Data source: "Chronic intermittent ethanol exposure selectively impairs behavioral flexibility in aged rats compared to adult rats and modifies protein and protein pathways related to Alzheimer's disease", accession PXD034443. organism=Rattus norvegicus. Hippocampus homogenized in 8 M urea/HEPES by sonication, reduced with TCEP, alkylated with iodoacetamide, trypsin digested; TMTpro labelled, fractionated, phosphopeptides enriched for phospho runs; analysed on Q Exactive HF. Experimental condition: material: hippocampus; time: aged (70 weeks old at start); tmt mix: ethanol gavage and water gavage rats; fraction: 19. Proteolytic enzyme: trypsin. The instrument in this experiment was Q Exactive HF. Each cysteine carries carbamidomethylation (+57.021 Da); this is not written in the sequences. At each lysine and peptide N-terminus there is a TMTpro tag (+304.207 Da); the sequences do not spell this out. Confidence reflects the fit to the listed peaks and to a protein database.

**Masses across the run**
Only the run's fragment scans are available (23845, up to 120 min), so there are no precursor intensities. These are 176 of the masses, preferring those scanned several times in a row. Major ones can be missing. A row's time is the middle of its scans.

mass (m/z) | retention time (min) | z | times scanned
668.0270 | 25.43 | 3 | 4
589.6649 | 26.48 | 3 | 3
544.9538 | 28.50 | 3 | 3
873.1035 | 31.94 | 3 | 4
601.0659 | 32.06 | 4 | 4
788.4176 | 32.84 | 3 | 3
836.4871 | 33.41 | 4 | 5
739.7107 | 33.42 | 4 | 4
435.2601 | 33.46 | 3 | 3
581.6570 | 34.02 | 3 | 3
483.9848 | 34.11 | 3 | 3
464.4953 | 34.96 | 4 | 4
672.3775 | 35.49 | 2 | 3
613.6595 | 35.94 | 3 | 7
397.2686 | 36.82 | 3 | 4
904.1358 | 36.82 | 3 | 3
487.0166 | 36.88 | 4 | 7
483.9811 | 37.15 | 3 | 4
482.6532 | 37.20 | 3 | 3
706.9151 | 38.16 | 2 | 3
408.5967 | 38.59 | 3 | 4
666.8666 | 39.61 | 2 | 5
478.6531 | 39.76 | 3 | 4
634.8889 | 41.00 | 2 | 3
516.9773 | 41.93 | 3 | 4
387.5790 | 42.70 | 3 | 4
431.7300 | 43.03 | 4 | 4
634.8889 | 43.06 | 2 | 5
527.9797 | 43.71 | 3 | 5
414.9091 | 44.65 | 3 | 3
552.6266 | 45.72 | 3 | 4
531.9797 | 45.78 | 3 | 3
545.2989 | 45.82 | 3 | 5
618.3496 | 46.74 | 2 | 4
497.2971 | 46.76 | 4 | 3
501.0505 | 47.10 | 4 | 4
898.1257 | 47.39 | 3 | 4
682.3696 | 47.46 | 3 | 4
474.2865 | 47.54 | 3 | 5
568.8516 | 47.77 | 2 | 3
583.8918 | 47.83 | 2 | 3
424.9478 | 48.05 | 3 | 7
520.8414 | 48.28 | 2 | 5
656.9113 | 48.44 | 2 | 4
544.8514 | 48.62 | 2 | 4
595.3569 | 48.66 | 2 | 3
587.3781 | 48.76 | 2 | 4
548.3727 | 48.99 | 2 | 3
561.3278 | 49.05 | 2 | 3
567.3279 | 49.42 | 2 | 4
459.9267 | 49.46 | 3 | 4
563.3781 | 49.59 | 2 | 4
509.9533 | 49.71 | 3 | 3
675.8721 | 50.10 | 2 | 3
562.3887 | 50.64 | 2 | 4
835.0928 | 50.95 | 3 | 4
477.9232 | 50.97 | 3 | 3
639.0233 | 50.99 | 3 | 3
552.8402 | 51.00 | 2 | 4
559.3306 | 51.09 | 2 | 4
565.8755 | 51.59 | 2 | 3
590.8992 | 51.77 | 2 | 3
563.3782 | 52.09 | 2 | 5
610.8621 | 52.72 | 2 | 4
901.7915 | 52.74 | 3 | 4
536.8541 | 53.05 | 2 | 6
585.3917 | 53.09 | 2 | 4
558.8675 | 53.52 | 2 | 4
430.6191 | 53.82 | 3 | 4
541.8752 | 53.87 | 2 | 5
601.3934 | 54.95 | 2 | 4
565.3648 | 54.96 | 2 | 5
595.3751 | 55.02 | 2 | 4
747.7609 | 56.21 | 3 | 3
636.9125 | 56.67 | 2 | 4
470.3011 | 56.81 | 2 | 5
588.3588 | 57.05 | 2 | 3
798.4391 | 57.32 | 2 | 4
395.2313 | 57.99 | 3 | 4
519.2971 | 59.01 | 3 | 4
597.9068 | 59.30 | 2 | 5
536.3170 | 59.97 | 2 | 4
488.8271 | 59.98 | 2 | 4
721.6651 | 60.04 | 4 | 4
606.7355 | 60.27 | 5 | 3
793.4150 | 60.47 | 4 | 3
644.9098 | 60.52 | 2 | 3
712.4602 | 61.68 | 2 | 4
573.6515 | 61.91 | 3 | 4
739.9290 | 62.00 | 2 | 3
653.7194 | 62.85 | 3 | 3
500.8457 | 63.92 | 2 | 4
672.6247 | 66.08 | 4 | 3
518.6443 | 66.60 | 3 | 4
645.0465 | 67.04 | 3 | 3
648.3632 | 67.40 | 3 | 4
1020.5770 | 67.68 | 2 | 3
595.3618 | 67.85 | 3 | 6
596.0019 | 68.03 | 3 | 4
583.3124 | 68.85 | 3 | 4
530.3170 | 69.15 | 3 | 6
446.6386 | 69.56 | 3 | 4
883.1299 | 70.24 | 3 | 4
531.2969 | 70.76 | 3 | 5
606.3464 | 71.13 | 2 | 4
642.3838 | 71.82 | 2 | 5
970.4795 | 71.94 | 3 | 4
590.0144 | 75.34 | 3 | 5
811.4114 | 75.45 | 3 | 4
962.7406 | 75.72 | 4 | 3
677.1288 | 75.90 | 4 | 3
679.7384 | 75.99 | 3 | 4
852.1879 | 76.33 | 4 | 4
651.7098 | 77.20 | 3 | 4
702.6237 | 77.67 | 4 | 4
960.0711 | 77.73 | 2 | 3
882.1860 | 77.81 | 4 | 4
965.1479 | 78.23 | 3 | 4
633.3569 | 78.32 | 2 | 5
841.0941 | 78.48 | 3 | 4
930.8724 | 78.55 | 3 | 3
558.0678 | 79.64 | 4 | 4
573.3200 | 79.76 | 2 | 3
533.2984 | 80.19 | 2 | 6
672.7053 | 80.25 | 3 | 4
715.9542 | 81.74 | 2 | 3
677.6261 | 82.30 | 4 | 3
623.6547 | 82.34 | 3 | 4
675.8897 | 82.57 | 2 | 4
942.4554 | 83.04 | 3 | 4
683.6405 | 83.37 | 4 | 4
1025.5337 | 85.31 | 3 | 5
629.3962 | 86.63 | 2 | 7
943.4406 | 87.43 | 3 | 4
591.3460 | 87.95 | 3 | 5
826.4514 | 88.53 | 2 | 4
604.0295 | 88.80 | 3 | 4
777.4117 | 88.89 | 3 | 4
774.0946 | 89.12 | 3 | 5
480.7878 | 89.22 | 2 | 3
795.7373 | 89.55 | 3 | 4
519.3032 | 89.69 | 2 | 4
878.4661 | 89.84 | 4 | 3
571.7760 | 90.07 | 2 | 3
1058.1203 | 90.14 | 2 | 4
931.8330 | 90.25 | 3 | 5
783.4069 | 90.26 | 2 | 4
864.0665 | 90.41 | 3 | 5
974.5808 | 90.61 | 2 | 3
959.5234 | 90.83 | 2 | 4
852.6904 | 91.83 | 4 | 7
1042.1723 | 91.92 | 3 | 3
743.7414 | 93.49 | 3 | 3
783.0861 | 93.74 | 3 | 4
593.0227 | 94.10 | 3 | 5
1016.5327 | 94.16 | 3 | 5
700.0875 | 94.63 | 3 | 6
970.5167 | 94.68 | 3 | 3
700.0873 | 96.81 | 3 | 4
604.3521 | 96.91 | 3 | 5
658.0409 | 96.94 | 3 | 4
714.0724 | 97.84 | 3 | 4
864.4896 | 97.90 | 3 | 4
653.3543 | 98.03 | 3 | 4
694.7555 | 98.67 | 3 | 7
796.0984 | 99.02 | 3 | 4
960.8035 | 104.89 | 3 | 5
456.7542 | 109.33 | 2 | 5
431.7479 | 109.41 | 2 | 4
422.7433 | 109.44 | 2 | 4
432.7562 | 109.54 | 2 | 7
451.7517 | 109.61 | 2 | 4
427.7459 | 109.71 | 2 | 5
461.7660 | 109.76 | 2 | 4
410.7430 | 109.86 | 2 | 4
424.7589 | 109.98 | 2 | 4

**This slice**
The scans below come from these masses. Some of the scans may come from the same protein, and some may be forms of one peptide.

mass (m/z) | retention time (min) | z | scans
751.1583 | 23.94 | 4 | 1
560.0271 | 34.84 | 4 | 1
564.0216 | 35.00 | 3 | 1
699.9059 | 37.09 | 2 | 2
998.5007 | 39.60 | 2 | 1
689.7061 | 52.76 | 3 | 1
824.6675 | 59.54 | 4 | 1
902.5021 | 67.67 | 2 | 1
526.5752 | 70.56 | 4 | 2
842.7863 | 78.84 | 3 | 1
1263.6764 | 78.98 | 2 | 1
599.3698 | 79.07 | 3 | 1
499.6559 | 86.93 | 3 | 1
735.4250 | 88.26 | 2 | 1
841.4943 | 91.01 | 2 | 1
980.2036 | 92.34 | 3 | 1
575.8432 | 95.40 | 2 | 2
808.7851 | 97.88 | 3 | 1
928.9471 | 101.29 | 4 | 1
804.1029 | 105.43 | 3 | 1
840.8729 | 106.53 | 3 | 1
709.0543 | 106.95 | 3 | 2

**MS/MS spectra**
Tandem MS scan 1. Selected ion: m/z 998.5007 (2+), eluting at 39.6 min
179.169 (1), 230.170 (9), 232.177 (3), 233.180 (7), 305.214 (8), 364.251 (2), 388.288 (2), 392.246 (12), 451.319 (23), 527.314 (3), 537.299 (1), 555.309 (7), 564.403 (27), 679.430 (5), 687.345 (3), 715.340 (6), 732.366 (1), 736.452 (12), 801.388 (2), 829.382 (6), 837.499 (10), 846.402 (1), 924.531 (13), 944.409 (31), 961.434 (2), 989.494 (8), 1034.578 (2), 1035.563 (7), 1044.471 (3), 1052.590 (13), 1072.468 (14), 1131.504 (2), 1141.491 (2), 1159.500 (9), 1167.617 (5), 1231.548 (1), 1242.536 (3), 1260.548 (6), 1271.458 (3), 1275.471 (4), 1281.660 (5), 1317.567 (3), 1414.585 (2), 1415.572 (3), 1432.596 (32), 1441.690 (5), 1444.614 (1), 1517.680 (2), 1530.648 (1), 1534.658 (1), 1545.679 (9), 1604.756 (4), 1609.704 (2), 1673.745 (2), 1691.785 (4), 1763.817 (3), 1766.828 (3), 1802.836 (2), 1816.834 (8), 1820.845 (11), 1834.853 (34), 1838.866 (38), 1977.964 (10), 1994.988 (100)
ID: SYCNDQSTGDIK
Assignment confidence: 99%
Peak labels:
y1: 451.319
y2: 564.403
y3: 679.430
y4: 736.452
y5: 837.499
y6: 924.531
y7: 1052.590
y8: 1167.617
y9: 1281.660
y10: 1441.690
y11: 1604.756
b1: 392.246
b2: 555.309
b3: 715.340
b4: 829.382
b5: 944.409
b6: 1072.468
b7: 1159.500
b8: 1260.548
b9: 1317.567
b10: 1432.596
b11: 1545.679
y7-H2O: 1034.578
y7-NH3: 1035.563
b2-H2O: 537.299
b7-H2O: 1141.491
b8-H2O: 1242.536
b10-H2O: 1414.585
b10-NH3: 1415.572
a1: 364.251
a2: 527.314
a3: 687.345
a4: 801.388
a6: 1044.471
a7: 1131.504
a11: 1517.680
precursor-H2O 2+: 989.494
tag ion: 305.214

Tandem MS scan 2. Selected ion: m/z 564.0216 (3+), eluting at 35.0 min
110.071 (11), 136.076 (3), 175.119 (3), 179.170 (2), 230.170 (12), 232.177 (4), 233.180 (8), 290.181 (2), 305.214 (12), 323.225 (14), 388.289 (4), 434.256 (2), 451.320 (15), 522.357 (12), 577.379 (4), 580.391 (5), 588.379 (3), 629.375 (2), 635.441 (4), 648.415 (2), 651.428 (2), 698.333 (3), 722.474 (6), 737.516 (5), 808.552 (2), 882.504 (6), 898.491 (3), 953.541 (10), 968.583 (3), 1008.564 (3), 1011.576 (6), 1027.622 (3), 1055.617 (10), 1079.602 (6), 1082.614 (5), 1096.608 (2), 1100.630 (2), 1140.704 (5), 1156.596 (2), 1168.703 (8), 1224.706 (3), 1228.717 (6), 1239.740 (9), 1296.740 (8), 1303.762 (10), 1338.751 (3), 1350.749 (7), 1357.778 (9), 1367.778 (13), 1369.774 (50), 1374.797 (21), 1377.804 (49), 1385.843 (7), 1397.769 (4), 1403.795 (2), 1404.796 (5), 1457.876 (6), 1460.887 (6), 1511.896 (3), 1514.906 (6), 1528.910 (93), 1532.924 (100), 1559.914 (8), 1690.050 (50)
ID: KACSLAK
Assignment confidence: 90%
Peak labels:
y1: 451.320
y2: 522.357
y3: 635.441
y4: 722.474
y5: 882.504
y6: 953.541
b1: 737.516
b2: 808.552
b3: 968.583
b4: 1055.617
b5: 1168.703
b6: 1239.740
a4: 1027.622
a5: 1140.704
precursor: 1690.050
tag ion: 305.214

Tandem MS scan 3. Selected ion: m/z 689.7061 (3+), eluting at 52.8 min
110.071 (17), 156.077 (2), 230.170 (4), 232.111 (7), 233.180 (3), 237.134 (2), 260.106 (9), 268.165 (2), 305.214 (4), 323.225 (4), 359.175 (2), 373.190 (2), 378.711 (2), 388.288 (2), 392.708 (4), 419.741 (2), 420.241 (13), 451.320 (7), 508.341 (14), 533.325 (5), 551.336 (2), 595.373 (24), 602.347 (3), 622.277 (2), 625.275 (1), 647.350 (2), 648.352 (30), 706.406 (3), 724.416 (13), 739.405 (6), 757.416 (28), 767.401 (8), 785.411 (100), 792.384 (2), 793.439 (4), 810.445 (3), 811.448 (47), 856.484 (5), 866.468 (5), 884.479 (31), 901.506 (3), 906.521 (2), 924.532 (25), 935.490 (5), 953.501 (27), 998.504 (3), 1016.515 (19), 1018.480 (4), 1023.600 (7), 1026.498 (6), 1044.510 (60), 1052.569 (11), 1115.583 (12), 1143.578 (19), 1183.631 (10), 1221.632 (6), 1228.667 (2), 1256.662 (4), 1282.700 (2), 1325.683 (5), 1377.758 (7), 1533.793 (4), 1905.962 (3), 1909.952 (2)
ID: DLN(deam)HVCVISESGK
Assignment confidence: 99%
Peak labels:
y1: 451.320
y2: 508.341
y3: 595.373
y4: 724.416
y5: 811.448
y6: 924.532
y7: 1023.600
y8: 1183.631
y9: 1282.700
b1: 420.241
b2: 533.325
b3: 648.352
b4: 785.411
b5: 884.479
b6: 1044.510
b7: 1143.578
b8: 1256.662
y4-H2O: 706.406
y5-H2O: 793.439
y6-H2O: 906.521
b4-H2O: 767.401
b5-H2O: 866.468
b6-H2O: 1026.498
b9-H2O: 1325.683
a4: 757.416
a5: 856.484
a6: 1016.515
a7: 1115.583
a8: 1228.667
int VC-CO: 232.111
int HV: 237.134
int VC: 260.106
int VCV: 359.175
int CVI: 373.190
immonium H: 110.071
tag ion: 305.214

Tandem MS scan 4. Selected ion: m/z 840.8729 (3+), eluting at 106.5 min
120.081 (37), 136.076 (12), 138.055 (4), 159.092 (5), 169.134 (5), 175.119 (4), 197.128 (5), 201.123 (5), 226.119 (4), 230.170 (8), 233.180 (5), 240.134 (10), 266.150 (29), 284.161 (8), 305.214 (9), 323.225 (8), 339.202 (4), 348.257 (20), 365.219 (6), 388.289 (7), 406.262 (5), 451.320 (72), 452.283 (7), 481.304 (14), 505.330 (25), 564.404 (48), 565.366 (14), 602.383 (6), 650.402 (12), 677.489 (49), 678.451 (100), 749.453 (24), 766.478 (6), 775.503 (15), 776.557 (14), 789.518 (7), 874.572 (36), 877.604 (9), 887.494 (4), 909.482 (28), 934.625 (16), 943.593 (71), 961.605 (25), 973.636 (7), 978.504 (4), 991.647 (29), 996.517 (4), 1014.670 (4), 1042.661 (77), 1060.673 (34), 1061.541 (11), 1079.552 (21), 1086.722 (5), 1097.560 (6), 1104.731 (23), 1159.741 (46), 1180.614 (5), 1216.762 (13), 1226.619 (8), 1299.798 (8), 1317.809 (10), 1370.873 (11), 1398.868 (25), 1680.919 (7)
ID: FLLPVSVVGTVIGGTVLLK
Assignment confidence: 99%
Peak labels:
y1: 451.320
y2: 564.404
y3: 677.489
y4: 776.557
y5: 877.604
y6: 934.625
y7: 991.647
y8: 1104.731
b1: 452.283
b2: 565.366
b3: 678.451
b4: 775.503
b5: 874.572
b6: 961.605
b7: 1060.673
b8: 1159.741
b9: 1216.762
b10: 1317.809
y7-H2O: 973.636
y8-H2O: 1086.722
b6-H2O: 943.593
b7-H2O: 1042.661
b10-H2O: 1299.798
b11-H2O: 1398.868
int PV-CO: 169.134
int PV: 197.128
int TV: 201.123
int PVS-H2O: 266.150
int PVS: 284.161
immonium F: 120.081
tag ion: 305.214

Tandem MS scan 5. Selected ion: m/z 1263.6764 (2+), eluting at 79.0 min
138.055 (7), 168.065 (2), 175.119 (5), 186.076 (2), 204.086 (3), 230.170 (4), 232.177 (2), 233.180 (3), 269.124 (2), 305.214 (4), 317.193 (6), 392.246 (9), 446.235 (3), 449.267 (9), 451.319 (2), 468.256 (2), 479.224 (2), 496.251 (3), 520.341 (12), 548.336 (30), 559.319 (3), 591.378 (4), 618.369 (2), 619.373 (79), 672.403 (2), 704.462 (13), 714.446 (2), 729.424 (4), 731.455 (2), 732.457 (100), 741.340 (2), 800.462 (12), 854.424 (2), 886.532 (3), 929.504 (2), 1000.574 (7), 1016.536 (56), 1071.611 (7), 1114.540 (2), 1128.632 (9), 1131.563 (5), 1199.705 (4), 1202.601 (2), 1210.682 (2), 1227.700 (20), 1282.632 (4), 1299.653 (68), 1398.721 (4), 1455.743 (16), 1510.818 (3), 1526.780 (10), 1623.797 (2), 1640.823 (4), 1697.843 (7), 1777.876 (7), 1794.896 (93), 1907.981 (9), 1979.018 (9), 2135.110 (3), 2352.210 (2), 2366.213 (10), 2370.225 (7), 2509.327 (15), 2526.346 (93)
ID: SGVALPGNAGVPADSEAGLLEAAR
Assignment confidence: 99%
Peak labels:
y1: 175.119
y3: 317.193
y4: 446.235
y5: 559.319
y6: 672.403
y7: 729.424
y8: 800.462
y9: 929.504
y10: 1016.536
y11: 1131.563
y12: 1202.601
y13: 1299.653
y14: 1398.721
y15: 1455.743
y16: 1526.780
y17: 1640.823
y18: 1697.843
y19: 1794.896
y20: 1907.981
y21: 1979.018
y23: 2135.110
b1: 392.246
b2: 449.267
b3: 548.336
b4: 619.373
b5: 732.457
b7: 886.532
b8: 1000.574
b9: 1071.611
b10: 1128.632
b11: 1227.700
b14: 1510.818
y11-NH3: 1114.540
y13-NH3: 1282.632
y17-NH3: 1623.797
y19-NH3: 1777.876
b5-H2O: 714.446
b11-NH3: 1210.682
a3: 520.341
a4: 591.378
a5: 704.462
a11: 1199.705
precursor: 2526.346
int PGN: 269.124
int PGNAGV: 496.251
tag ion: 305.214

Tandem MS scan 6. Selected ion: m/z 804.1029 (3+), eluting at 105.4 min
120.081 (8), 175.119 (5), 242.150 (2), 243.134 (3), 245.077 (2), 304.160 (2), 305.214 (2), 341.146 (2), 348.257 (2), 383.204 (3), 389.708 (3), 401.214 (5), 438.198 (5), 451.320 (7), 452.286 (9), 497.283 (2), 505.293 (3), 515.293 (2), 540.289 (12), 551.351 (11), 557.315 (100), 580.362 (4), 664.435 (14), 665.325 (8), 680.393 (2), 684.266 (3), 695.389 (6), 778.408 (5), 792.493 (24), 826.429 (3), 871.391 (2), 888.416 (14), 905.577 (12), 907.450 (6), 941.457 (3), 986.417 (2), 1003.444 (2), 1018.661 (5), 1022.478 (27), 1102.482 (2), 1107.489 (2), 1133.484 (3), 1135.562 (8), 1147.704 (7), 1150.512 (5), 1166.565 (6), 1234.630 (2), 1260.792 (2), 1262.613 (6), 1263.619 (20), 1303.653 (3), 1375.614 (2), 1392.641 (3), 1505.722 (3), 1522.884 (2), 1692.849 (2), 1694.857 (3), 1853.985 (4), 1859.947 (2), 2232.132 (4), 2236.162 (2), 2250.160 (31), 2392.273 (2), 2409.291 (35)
ID: FVLQLLELFDSEDPRER
Assignment confidence: 99%
Peak labels:
y1: 175.119
y2: 304.160
y4: 557.315
y7: 888.416
y8: 1003.444
y9: 1150.512
y11: 1392.641
y12: 1505.722
y15: 1859.947
b1: 452.286
b2: 551.351
b3: 664.435
b4: 792.493
b5: 905.577
b6: 1018.661
b7: 1147.704
b8: 1260.792
b10: 1522.884
b13: 1853.985
b16: 2236.162
y4-NH3: 540.289
y7-NH3: 871.391
y8-NH3: 986.417
y9-NH3: 1133.484
y11-NH3: 1375.614
int LQ: 242.150
int LE: 243.134
int ED: 245.077
int PRE: 383.204
immonium F: 120.081
tag ion: 305.214
Likely interfering peptide: AECLEDLVSFIIEEPPQDMDEK, charge 4, m/z 804.65; its peaks: y1 451.320, b2 505.293, y2 580.362, b3 665.325, y3 695.389, b4 778.408, y4 826.429, b5 907.450, y5 941.457, b6 1022.478, b7 1135.562, y7 1166.565, b8 1234.630, y8 1263.619

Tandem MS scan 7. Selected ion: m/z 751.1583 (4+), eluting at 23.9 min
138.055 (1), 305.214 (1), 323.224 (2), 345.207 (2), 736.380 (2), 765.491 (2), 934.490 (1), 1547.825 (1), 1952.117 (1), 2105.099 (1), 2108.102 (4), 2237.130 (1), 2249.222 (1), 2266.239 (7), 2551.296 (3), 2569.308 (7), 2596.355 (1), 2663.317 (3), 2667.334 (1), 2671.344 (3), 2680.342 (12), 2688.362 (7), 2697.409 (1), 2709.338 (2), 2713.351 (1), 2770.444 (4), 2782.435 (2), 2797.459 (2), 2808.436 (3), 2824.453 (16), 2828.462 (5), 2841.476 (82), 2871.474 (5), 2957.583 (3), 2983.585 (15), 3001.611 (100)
ID: TQSN(deam)NAENKRPEEETGRK
Assignment confidence: 65%
Peak labels:
y4: 765.491
y11: 1952.117
y14: 2266.239
y17: 2596.355
b4: 736.380
b13: 2108.102
b14: 2237.130
b17: 2551.296
y14-NH3: 2249.222
precursor: 3001.611
tag ion: 305.214

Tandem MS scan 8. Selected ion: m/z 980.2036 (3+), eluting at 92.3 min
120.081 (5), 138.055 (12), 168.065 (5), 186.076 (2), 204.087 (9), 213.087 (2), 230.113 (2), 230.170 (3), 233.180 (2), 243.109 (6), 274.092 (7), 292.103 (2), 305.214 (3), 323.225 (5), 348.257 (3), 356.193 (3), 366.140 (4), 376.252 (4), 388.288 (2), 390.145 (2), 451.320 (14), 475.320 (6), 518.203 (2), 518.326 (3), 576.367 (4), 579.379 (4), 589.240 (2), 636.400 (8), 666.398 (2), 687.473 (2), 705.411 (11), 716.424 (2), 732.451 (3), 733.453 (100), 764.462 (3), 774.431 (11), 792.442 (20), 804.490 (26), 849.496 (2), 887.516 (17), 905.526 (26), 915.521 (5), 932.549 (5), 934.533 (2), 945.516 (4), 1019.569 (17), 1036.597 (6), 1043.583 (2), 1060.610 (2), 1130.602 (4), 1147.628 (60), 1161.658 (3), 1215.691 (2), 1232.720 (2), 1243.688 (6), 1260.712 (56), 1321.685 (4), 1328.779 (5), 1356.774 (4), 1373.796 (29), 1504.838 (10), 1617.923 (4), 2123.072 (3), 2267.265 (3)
ID: AVTESINQLIMLCTQQAPGQK
Assignment confidence: 99%
Peak labels:
y1: 451.320
y2: 579.379
y3: 636.400
y4: 733.453
y5: 804.490
y6: 932.549
y7: 1060.610
y8: 1161.658
y9: 1321.685
b1: 376.252
b2: 475.320
b3: 576.367
b4: 705.411
b5: 792.442
b6: 905.526
b7: 1019.569
b8: 1147.628
b9: 1260.712
b10: 1373.796
b11: 1504.838
b12: 1617.923
y4-NH3: 716.424
y6-NH3: 915.521
y7-NH3: 1043.583
b5-H2O: 774.431
b6-H2O: 887.516
b8-NH3: 1130.602
b9-NH3: 1243.688
b10-NH3: 1356.774
a1: 348.257
a9: 1232.720
int TQ: 230.113
int NQ: 243.109
int INQ: 356.193
int CTQ: 390.145
int CTQQ: 518.203
tag ion: 305.214

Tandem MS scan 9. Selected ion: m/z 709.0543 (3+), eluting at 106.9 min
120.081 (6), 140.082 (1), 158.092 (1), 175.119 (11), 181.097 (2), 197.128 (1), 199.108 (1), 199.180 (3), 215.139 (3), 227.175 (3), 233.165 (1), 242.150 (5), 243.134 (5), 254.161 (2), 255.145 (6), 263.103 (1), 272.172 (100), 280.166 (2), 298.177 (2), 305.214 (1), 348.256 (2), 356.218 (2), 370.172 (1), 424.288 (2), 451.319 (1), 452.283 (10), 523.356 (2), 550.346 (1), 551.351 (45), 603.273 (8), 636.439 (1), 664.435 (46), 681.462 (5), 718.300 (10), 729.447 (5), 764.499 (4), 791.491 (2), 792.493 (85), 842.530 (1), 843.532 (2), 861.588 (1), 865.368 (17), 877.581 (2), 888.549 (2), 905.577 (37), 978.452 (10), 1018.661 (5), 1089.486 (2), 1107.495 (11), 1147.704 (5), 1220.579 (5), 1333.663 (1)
Against scan 6, the neutral mass is about 285.15 Da lighter. The peaks in common include that scan's b1, b2, b3, b4, b5, b6, b7 and y1. Shifted by that mass: that scan's y4 to 272.172 (y2 here), y7 to 603.273 (y5 here), y8 to 718.300 (y6 here), y9 to 865.368 (y7 here), y11 to 1107.495 (y9 here).
ID: FVLQLLELFDSEDPR
Assignment confidence: 99%
Peak labels:
y1: 175.119
y2: 272.172
y5: 603.273
y6: 718.300
y7: 865.368
y8: 978.452
y9: 1107.495
y10: 1220.579
y11: 1333.663
b1: 452.283
b2: 551.351
b3: 664.435
b4: 792.493
b5: 905.577
b6: 1018.661
b7: 1147.704
y1-NH3: 158.092
y2-H2O: 254.161
y2-NH3: 255.145
y3-NH3: 370.172
y9-H2O: 1089.486
b5-NH3: 888.549
a1: 424.288
a2: 523.356
a3: 636.439
a4: 764.499
a5: 877.581
int LL-CO: 199.180
int LE-CO: 215.139
int LL: 227.175
int LQ: 242.150
int LE: 243.134
int FD: 263.103
int LLE: 356.218
immonium F: 120.081
tag ion: 305.214

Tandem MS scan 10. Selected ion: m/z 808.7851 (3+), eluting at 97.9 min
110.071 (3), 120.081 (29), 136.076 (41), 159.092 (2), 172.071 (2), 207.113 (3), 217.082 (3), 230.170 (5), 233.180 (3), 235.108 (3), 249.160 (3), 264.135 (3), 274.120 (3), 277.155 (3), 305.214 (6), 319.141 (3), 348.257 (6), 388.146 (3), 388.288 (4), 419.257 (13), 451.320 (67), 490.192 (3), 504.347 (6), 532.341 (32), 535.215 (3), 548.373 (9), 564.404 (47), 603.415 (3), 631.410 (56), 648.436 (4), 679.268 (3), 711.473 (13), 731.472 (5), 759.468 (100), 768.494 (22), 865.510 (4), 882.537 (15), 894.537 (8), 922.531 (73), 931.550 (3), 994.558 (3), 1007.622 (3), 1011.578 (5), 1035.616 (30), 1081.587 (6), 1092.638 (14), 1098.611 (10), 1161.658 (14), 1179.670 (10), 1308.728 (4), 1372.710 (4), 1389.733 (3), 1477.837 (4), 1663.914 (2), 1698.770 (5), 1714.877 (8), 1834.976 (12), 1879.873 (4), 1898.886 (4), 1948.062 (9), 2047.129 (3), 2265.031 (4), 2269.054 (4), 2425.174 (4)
ID: NIVQYLGSFSENGFIK
Assignment confidence: 99%
Peak labels:
y1: 451.320
y2: 564.404
y3: 711.473
y4: 768.494
y5: 882.537
y6: 1011.578
y7: 1098.611
y10: 1389.733
b1: 419.257
b2: 532.341
b3: 631.410
b4: 759.468
b5: 922.531
b6: 1035.616
b7: 1092.638
b8: 1179.670
y5-NH3: 865.510
y6-NH3: 994.558
y7-NH3: 1081.587
y10-NH3: 1372.710
b8-H2O: 1161.658
b9-H2O: 1308.728
a2: 504.347
a3: 603.415
a4: 731.472
a5: 894.537
a6: 1007.622
int NG: 172.071
int SF-CO: 207.113
int SE: 217.082
int SF: 235.108
int YL-CO: 249.160
int YL: 277.155
int NGF: 319.141
int SENG: 388.146
immonium F: 120.081
immonium Y: 136.076
tag ion: 305.214

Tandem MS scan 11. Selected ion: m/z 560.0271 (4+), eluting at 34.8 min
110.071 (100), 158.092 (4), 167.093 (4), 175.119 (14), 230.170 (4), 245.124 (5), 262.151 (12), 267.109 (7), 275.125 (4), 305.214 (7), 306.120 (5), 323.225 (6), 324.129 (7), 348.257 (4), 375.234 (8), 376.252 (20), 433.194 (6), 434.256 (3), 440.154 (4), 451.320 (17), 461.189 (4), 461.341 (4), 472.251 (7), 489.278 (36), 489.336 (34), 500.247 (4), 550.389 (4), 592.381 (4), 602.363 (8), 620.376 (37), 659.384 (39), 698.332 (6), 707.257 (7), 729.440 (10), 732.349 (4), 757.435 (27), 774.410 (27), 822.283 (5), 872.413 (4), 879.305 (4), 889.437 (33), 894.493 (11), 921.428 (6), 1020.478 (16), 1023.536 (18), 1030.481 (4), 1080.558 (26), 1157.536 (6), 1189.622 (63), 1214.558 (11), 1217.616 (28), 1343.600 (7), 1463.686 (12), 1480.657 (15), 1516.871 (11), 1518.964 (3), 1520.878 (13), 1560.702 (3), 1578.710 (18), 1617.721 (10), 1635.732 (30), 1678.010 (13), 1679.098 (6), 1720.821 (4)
ID: AIMHHEGHMDDGLNLSR
Assignment confidence: 99%
Peak labels:
y1: 175.119
y2: 262.151
y3: 375.234
y4: 489.278
y5: 602.363
y6: 659.384
y7: 774.410
y8: 889.437
y9: 1020.478
y10: 1157.536
y11: 1214.558
y12: 1343.600
y13: 1480.657
y14: 1617.721
b1: 376.252
b2: 489.336
b3: 620.376
b4: 757.435
b5: 894.493
b6: 1023.536
b7: 1080.558
b8: 1217.616
b10: 1463.686
b10 2+: 732.349
b11: 1578.710
b12: 1635.732
y1-NH3: 158.092
y2-NH3: 245.124
y4-NH3: 472.251
y8-NH3: 872.413
b11-H2O: 1560.702
a1: 348.257
a2: 461.341
a3: 592.381
a4: 729.440
a8: 1189.622
int HE: 267.109
int HH: 275.125
int HEG-H2O: 306.120
int HEG: 324.129
int HHEG: 461.189
immonium H: 110.071
tag ion: 305.214

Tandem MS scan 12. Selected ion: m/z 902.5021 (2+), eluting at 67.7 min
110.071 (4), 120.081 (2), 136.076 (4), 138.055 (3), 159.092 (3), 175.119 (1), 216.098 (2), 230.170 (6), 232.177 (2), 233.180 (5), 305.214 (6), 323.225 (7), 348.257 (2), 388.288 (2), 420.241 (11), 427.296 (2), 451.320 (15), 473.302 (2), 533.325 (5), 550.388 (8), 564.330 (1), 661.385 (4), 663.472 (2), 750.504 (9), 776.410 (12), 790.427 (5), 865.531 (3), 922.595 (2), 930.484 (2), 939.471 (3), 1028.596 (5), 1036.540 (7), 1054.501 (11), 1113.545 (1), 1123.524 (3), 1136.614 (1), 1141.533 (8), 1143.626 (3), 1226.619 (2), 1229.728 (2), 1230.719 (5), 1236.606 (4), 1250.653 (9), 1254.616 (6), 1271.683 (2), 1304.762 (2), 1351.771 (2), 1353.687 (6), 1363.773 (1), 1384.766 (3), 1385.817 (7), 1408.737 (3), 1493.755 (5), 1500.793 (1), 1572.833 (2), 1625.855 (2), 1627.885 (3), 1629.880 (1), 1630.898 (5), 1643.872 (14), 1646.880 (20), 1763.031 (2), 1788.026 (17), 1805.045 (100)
ID: DIQDYDSIVK
Assignment confidence: 99%
Peak labels:
y1: 451.320
y2: 550.388
y3: 663.472
y4: 750.504
y5: 865.531
y6: 1028.596
y7: 1143.626
y8: 1271.683
y9: 1384.766
b1: 420.241
b2: 533.325
b3: 661.385
b4: 776.410
b5: 939.471
b6: 1054.501
b7: 1141.533
b8: 1254.616
b9: 1353.687
b7-H2O: 1123.524
b8-H2O: 1236.606
a7: 1113.545
a8: 1226.619
immonium Y: 136.076
tag ion: 305.214

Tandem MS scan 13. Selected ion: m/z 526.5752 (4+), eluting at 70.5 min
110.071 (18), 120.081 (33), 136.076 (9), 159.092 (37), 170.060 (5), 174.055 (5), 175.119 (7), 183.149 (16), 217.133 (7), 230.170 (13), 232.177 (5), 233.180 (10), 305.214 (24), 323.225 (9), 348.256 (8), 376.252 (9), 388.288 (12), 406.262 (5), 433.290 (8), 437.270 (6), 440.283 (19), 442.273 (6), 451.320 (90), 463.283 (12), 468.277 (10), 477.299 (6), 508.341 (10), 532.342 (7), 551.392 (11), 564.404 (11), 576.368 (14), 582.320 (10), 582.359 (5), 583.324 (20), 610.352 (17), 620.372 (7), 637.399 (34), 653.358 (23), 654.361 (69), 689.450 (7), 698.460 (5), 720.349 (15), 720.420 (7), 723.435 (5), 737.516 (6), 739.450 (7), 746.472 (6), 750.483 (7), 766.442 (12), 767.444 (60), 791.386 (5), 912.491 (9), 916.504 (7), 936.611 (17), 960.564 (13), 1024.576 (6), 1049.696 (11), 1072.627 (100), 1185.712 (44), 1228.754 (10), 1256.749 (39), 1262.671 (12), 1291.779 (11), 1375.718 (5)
ID: YKGDLAPLWK
Assignment confidence: 99%
Peak labels:
y1: 451.320
y2: 637.399
y3: 750.483
b1: 468.277
b4: 1072.627
b5: 1185.712
b6: 1256.749
y2-NH3: 620.372
a1: 440.283
a6: 1228.754
immonium Y: 136.076
immonium W: 159.092
tag ion: 305.214

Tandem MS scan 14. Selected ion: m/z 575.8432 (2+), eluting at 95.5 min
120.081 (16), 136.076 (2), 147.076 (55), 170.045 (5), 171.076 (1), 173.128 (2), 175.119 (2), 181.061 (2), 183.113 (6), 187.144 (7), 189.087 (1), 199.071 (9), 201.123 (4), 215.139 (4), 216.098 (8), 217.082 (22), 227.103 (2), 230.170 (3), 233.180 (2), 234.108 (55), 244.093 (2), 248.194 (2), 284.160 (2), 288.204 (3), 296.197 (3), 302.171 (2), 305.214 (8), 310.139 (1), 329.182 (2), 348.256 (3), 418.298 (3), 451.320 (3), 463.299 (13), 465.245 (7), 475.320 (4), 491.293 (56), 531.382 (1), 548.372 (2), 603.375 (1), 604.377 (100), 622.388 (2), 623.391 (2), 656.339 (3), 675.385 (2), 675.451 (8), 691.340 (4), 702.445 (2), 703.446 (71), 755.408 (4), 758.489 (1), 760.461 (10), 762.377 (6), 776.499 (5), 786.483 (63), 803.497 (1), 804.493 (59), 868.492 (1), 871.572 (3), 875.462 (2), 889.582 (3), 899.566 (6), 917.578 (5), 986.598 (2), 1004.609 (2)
ID: WLVTLSQ
Assignment confidence: 99%
Peak labels:
y1: 147.076
y2: 234.108
b1: 491.293
b2: 604.377
b3: 703.446
b4: 804.493
b5: 917.578
b6: 1004.609
y2-H2O: 216.098
y2-NH3: 217.082
y3-H2O: 329.182
b4-H2O: 786.483
b5-H2O: 899.566
b6-H2O: 986.598
a1: 463.299
a3: 675.451
a4: 776.499
a5: 889.582
int VT-CO: 173.128
int VT-H2O: 183.113
int TL-CO: 187.144
int VT: 201.123
int TL: 215.139
int TLS-H2O: 284.160
int TLS: 302.171
tag ion: 305.214

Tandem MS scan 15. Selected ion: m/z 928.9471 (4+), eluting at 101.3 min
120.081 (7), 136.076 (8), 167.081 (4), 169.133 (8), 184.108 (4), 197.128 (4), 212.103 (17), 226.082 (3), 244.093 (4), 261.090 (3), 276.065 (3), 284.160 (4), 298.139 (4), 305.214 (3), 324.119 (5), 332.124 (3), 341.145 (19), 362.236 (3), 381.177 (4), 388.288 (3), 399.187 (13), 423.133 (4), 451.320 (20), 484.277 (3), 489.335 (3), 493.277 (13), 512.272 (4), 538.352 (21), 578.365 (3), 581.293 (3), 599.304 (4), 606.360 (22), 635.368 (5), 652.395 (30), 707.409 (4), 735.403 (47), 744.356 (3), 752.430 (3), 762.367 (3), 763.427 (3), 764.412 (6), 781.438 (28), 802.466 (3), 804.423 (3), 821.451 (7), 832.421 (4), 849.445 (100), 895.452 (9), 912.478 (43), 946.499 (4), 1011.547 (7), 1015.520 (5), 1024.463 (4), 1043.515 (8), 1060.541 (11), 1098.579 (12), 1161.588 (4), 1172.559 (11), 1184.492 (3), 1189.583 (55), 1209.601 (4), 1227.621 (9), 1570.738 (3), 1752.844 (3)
ID: GMLENPNEPVSDLSYFDCIESVMENSK
Assignment confidence: 99%
Peak labels:
y1: 451.320
y2: 538.352
y3: 652.395
y4: 781.438
y5: 912.478
y6: 1011.547
y7: 1098.579
y8: 1227.621
b1: 362.236
b2: 493.277
b3: 606.360
b4: 735.403
b5: 849.445
b6: 946.499
b7: 1060.541
b8: 1189.583
y3-NH3: 635.368
y4-H2O: 763.427
y4-NH3: 764.412
y5-NH3: 895.452
y8-H2O: 1209.601
b5-NH3: 832.421
b7-NH3: 1043.515
b8-NH3: 1172.559
b12-NH3: 1570.738
a3: 578.365
a4: 707.409
a5: 821.451
a8: 1161.588
int PV-CO: 169.133
int NP-CO: 184.108
int PV: 197.128
int NP: 212.103
int EN-H2O: 226.082
int EN: 244.093
int ME: 261.090
int DC: 276.065
int PVS: 284.160
int ENP: 341.145
int PVSD: 399.187
int FDC: 423.133
int PVSDL: 512.272
int PVSDLS: 599.304
immonium F: 120.081
immonium Y: 136.076
tag ion: 305.214

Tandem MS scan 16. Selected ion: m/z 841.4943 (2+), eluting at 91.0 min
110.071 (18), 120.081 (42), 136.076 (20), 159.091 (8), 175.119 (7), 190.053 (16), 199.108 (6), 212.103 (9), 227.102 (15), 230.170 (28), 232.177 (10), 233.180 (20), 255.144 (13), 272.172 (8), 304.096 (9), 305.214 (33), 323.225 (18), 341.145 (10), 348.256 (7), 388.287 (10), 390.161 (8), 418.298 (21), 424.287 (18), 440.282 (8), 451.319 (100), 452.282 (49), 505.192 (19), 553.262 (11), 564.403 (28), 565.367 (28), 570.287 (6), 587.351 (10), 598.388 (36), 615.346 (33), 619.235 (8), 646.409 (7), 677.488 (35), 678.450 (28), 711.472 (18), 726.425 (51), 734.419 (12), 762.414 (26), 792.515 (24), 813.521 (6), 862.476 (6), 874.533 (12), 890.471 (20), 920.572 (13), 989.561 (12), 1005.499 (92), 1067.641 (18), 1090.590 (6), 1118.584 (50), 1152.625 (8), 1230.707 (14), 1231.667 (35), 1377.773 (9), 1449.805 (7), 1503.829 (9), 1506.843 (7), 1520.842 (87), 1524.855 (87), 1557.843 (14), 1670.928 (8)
ID: FYFQDLIK
Assignment confidence: 99%
Peak labels:
y1: 451.319
y2: 564.403
y3: 677.488
y4: 792.515
y5: 920.572
y6: 1067.641
y7: 1230.707
b1: 452.282
b2: 615.346
b3: 762.414
b4: 890.471
b5: 1005.499
b6: 1118.584
b7: 1231.667
a1: 424.287
a2: 587.351
a3: 734.419
a4: 862.476
a6: 1090.590
immonium F: 120.081
immonium Y: 136.076
tag ion: 305.214

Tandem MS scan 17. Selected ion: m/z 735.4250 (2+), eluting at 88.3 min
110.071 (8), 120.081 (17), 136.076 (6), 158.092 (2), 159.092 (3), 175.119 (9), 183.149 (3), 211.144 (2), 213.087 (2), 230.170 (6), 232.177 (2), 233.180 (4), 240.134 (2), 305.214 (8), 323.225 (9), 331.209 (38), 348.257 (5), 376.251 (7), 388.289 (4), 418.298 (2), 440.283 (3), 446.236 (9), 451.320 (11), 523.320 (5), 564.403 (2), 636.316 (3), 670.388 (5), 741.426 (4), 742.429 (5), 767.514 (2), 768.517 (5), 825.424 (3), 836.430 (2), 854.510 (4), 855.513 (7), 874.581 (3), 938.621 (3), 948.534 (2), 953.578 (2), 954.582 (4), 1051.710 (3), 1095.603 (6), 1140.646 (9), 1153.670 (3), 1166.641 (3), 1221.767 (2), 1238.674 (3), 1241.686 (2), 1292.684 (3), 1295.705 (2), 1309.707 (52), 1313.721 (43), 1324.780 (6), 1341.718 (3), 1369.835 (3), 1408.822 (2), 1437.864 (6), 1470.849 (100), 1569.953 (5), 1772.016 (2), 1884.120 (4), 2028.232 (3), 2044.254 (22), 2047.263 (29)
ID: AFFALVAN(deam)GVR
Assignment confidence: 99%
Peak labels:
y1: 175.119
y3: 331.209
y4: 446.236
b1: 376.251
b2: 523.320
b3: 670.388
b4: 741.426
b5: 854.510
b6: 953.578
y1-NH3: 158.092
a1: 348.257
immonium F: 120.081
tag ion: 305.214

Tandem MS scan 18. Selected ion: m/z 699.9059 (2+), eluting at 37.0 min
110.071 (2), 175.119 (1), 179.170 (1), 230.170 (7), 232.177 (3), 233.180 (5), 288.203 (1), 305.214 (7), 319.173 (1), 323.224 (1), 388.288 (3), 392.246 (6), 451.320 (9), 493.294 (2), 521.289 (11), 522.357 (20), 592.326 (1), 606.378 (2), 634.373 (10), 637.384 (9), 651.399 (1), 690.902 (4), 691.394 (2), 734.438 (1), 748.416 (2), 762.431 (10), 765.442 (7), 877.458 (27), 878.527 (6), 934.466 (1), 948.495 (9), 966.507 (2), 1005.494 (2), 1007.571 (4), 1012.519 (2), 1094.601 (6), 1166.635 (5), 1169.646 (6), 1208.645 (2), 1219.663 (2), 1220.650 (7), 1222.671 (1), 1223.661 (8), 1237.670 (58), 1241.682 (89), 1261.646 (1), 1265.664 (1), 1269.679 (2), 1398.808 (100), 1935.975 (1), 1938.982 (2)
ID: SELQDAK
Assignment confidence: 95%
Peak labels:
y1: 451.320
y2: 522.357
y3: 637.384
y4: 765.442
y5: 878.527
y6: 1007.571
b1: 392.246
b2: 521.289
b3: 634.373
b4: 762.431
b5: 877.458
b6: 948.495
y4-NH3: 748.416
a2: 493.294
a3: 606.378
a4: 734.438
precursor-H2O 2+: 690.902
precursor-NH3 2+: 691.394
precursor: 1398.808
tag ion: 305.214

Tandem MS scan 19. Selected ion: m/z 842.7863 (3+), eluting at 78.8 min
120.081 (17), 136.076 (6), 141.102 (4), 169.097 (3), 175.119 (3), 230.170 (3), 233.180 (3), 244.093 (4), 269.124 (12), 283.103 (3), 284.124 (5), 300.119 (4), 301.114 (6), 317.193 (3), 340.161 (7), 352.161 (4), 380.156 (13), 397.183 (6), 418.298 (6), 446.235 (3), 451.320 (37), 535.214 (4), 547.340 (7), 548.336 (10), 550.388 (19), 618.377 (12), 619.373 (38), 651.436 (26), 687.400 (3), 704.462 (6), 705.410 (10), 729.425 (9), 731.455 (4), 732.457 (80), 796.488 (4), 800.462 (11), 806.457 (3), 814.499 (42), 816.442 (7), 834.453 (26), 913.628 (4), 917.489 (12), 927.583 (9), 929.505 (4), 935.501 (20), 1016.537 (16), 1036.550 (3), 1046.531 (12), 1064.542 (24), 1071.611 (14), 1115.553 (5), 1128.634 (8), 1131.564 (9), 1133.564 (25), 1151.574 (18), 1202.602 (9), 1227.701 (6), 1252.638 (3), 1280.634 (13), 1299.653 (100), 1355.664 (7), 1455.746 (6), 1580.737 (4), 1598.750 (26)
The same neutral mass as scan 5, at another charge and at about the same time. Shared peaks include scan 5's y7, y8, y9, y10, y11, y12, y13 and y15.
ID: SGVALPGNAGVPADSEAGLLEAAR
Assignment confidence: 99%
Peak labels:
y1: 175.119
y3: 317.193
y4: 446.235
y7: 729.425
y8: 800.462
y9: 929.505
y10: 1016.537
y11: 1131.564
y12: 1202.602
y13: 1299.653
y15: 1455.746
b3: 548.336
b4: 619.373
b5: 732.457
b9: 1071.611
b10: 1128.634
b11: 1227.701
a5: 704.462
int PGN: 269.124
int PAD: 284.124
int PGNA: 340.161
int PGNAG: 397.183
Likely interfering peptide: LEASETESFGNEIYTVK, charge 3, m/z 842.45; its peaks: y1 451.320, b2 547.340, y2 550.388, b3 618.377, y3 651.436, b4 705.410, y4 814.499, b5 834.453, y5 927.583, b6 935.501, b7 1064.542, b8 1151.574, b10 1355.664, b12 1598.750

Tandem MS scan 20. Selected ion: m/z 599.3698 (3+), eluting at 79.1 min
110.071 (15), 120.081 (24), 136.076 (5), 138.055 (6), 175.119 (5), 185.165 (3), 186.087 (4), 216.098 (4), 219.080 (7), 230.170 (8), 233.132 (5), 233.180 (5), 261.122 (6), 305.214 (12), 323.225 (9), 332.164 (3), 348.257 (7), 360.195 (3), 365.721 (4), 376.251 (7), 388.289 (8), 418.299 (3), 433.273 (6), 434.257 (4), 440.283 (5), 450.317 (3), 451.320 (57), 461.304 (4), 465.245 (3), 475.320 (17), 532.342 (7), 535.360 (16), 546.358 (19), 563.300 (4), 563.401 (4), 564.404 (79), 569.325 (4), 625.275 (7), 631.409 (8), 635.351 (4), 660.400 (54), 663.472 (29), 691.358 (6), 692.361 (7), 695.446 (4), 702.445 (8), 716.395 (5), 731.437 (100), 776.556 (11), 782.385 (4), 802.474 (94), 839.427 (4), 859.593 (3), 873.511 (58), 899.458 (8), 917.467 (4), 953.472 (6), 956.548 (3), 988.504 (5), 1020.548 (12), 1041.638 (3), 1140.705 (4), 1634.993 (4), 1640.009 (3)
ID: AVANAAAM(ox)LVLK
Assignment confidence: 99%
Peak labels:
y1: 451.320
y2: 564.404
y3: 663.472
y4: 776.556
b1: 376.251
b2: 475.320
b3: 546.358
b4: 660.400
b5: 731.437
b6: 802.474
b7: 873.511
b8: 1020.548
y5-CH4SO: 859.593
b8-CH4SO: 956.548
a1: 348.257
int AN: 186.087
int AM(ox): 219.080
int AM(ox)L: 332.164
int M(ox)LV: 360.195
tag ion: 305.214

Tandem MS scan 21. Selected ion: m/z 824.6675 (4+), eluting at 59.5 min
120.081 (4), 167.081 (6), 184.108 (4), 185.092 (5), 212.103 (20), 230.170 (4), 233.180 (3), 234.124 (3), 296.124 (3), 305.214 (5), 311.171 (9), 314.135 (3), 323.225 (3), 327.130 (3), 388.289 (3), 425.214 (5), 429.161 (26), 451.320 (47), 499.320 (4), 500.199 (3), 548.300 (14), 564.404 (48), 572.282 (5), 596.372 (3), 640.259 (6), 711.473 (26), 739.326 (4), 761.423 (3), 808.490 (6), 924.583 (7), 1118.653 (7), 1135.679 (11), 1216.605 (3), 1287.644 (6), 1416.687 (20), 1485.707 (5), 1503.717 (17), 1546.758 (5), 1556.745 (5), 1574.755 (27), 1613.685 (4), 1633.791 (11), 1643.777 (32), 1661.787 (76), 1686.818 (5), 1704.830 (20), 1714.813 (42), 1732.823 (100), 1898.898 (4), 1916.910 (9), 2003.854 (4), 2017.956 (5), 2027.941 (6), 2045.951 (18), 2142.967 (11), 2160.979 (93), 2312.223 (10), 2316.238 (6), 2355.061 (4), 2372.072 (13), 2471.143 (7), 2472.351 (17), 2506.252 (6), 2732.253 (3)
ID: AGDGRPCPTAESASAPSEDPNVNFLK
Assignment confidence: 99%
Peak labels:
y1: 451.320
y2: 564.404
y3: 711.473
y5: 924.583
y7: 1135.679
b3: 548.300
b5: 761.423
b9: 1216.605
b10: 1287.644
b11: 1416.687
b12: 1503.717
b13: 1574.755
b14: 1661.787
b15: 1732.823
b17: 1916.910
b18: 2045.951
b19: 2160.979
b21: 2372.072
b22: 2471.143
b24: 2732.253
y4-NH3: 808.490
y7-NH3: 1118.653
b12-H2O: 1485.707
b13-H2O: 1556.745
b14-H2O: 1643.777
b15-H2O: 1714.813
b17-H2O: 1898.898
b18-H2O: 2027.941
b19-H2O: 2142.967
b21-NH3: 2355.061
a13: 1546.758
a14: 1633.791
a15: 1704.830
a18: 2017.956
int PS-H2O: 167.081
int PN-CO: 184.108
int PS: 185.092
int PN: 212.103
int PSE-H2O: 296.124
int PNV: 311.171
int PSE: 314.135
int DPN: 327.130
int PNVN: 425.214
int PSED: 429.161
int PNVNF: 572.282
int PSEDPN: 640.259
immonium F: 120.081
tag ion: 305.214

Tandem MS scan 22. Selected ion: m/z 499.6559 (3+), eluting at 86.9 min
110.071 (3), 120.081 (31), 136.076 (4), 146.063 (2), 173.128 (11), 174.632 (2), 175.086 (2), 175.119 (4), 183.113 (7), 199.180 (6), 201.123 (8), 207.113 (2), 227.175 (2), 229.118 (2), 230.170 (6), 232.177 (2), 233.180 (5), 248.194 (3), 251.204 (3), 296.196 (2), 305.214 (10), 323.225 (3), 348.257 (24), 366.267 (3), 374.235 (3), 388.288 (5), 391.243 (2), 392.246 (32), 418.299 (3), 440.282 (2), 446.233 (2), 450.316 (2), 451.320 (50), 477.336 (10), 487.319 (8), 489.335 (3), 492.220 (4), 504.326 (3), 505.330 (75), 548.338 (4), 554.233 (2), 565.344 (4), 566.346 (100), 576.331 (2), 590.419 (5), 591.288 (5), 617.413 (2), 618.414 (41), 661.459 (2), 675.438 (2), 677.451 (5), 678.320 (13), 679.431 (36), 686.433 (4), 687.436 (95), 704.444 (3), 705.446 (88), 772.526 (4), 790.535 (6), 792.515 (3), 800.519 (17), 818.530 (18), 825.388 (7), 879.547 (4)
ID: SIISLLDK
Assignment confidence: 99%
Peak labels:
y1: 451.320
y2: 566.346
y3: 679.431
y4: 792.515
y5: 879.547
b1: 392.246
b2: 505.330
b3: 618.414
b4: 705.446
b5: 818.530
y2-H2O: 548.338
b2-H2O: 487.319
b4-H2O: 687.436
b5-H2O: 800.519
a2: 477.336
a3: 590.419
a4: 677.451
a5: 790.535
int IS-CO: 173.128
int IS-H2O: 183.113
int II-CO: 199.180
int IS: 201.123
int II: 227.175
int LD: 229.118
tag ion: 305.214

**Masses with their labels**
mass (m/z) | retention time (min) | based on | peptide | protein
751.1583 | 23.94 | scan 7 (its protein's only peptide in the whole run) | TQSN(deam)NAENKRPEEETGRK (uncertain) | Mark2, if the peptide is right (rests on one peptide)
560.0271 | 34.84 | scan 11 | AIMHHEGHMDDGLNLSR | Ryr2
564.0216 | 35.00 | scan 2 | KACSLAK | Ywhaz (or a close relative)
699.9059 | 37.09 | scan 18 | SELQDAK | Tln2
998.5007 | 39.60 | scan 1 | SYCNDQSTGDIK | Hprt1
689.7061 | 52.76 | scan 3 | DLN(deam)HVCVISESGK | Hprt1
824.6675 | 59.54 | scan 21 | AGDGRPCPTAESASAPSEDPNVNFLK | Sqstm1
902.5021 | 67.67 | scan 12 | DIQDYDSIVK | Map3k5
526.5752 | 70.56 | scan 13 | YKGDLAPLWK | Upf1
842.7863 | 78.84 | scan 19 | SGVALPGNAGVPADSEAGLLEAAR | Plcl1
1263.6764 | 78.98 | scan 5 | SGVALPGNAGVPADSEAGLLEAAR | Plcl1
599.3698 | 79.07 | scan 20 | AVANAAAM(ox)LVLK | Tln2
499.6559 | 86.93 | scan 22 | SIISLLDK | Ryr2 (or a close relative)
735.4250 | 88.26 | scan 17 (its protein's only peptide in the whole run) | AFFALVAN(deam)GVR | Prkag2 (rests on one peptide)
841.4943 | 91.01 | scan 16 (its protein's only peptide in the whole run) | FYFQDLIK | Camkk2 (rests on one peptide)
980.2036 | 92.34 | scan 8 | AVTESINQLIMLCTQQAPGQK | Tln2
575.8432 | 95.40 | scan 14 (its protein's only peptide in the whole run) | WLVTLSQ | Ptar1 (rests on one peptide)
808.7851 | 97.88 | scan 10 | NIVQYLGSFSENGFIK | Map3k5
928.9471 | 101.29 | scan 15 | GMLENPNEPVSDLSYFDCIESVMENSK | Tln2
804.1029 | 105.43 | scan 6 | FVLQLLELFDSEDPRER | Ppp2r5c
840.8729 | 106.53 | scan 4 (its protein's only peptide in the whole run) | FLLPVSVVGTVIGGTVLLK | Retinol dehydrogenase 13 (A0A8I6AG15) (rests on one peptide)
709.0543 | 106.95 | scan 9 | FVLQLLELFDSEDPR | Ppp2r5c

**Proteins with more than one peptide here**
- Scans 1 and 3: 2 peptides of Hypoxanthine-guanine phosphoribosyltransferase (Hprt1, P27605). These scans cover residues 104-115 and 201-213 of its 218 residues.
- Scans 6 and 9: 2 peptides of Serine/threonine-protein phosphatase 2A 56 kDa regulatory subunit (Ppp2r5c, A0A8I6A0C3). These scans cover residues 163-179 of its 524 residues.
- Scans 8, 15, 18 and 20: 4 peptides of Talin 2 (Tln2, D3ZA84). These scans cover residues 679-690, 1066-1072, 1345-1365 and 1379-1405 of its 2559 residues.
- Scans 10 and 12: 2 peptides of mitogen-activated protein kinase kinase kinase (Map3k5, A0A8I6AEL0). These scans cover residues 330-339 and 743-758 of its 1381 residues.
- Scans 11 and 22: 2 peptides of Ryanodine receptor 2 (Ryr2, B0LPN4). These scans cover residues 384-400 and 589-596 of its 4955 residues. 1 of the peptides could also come from a close relative.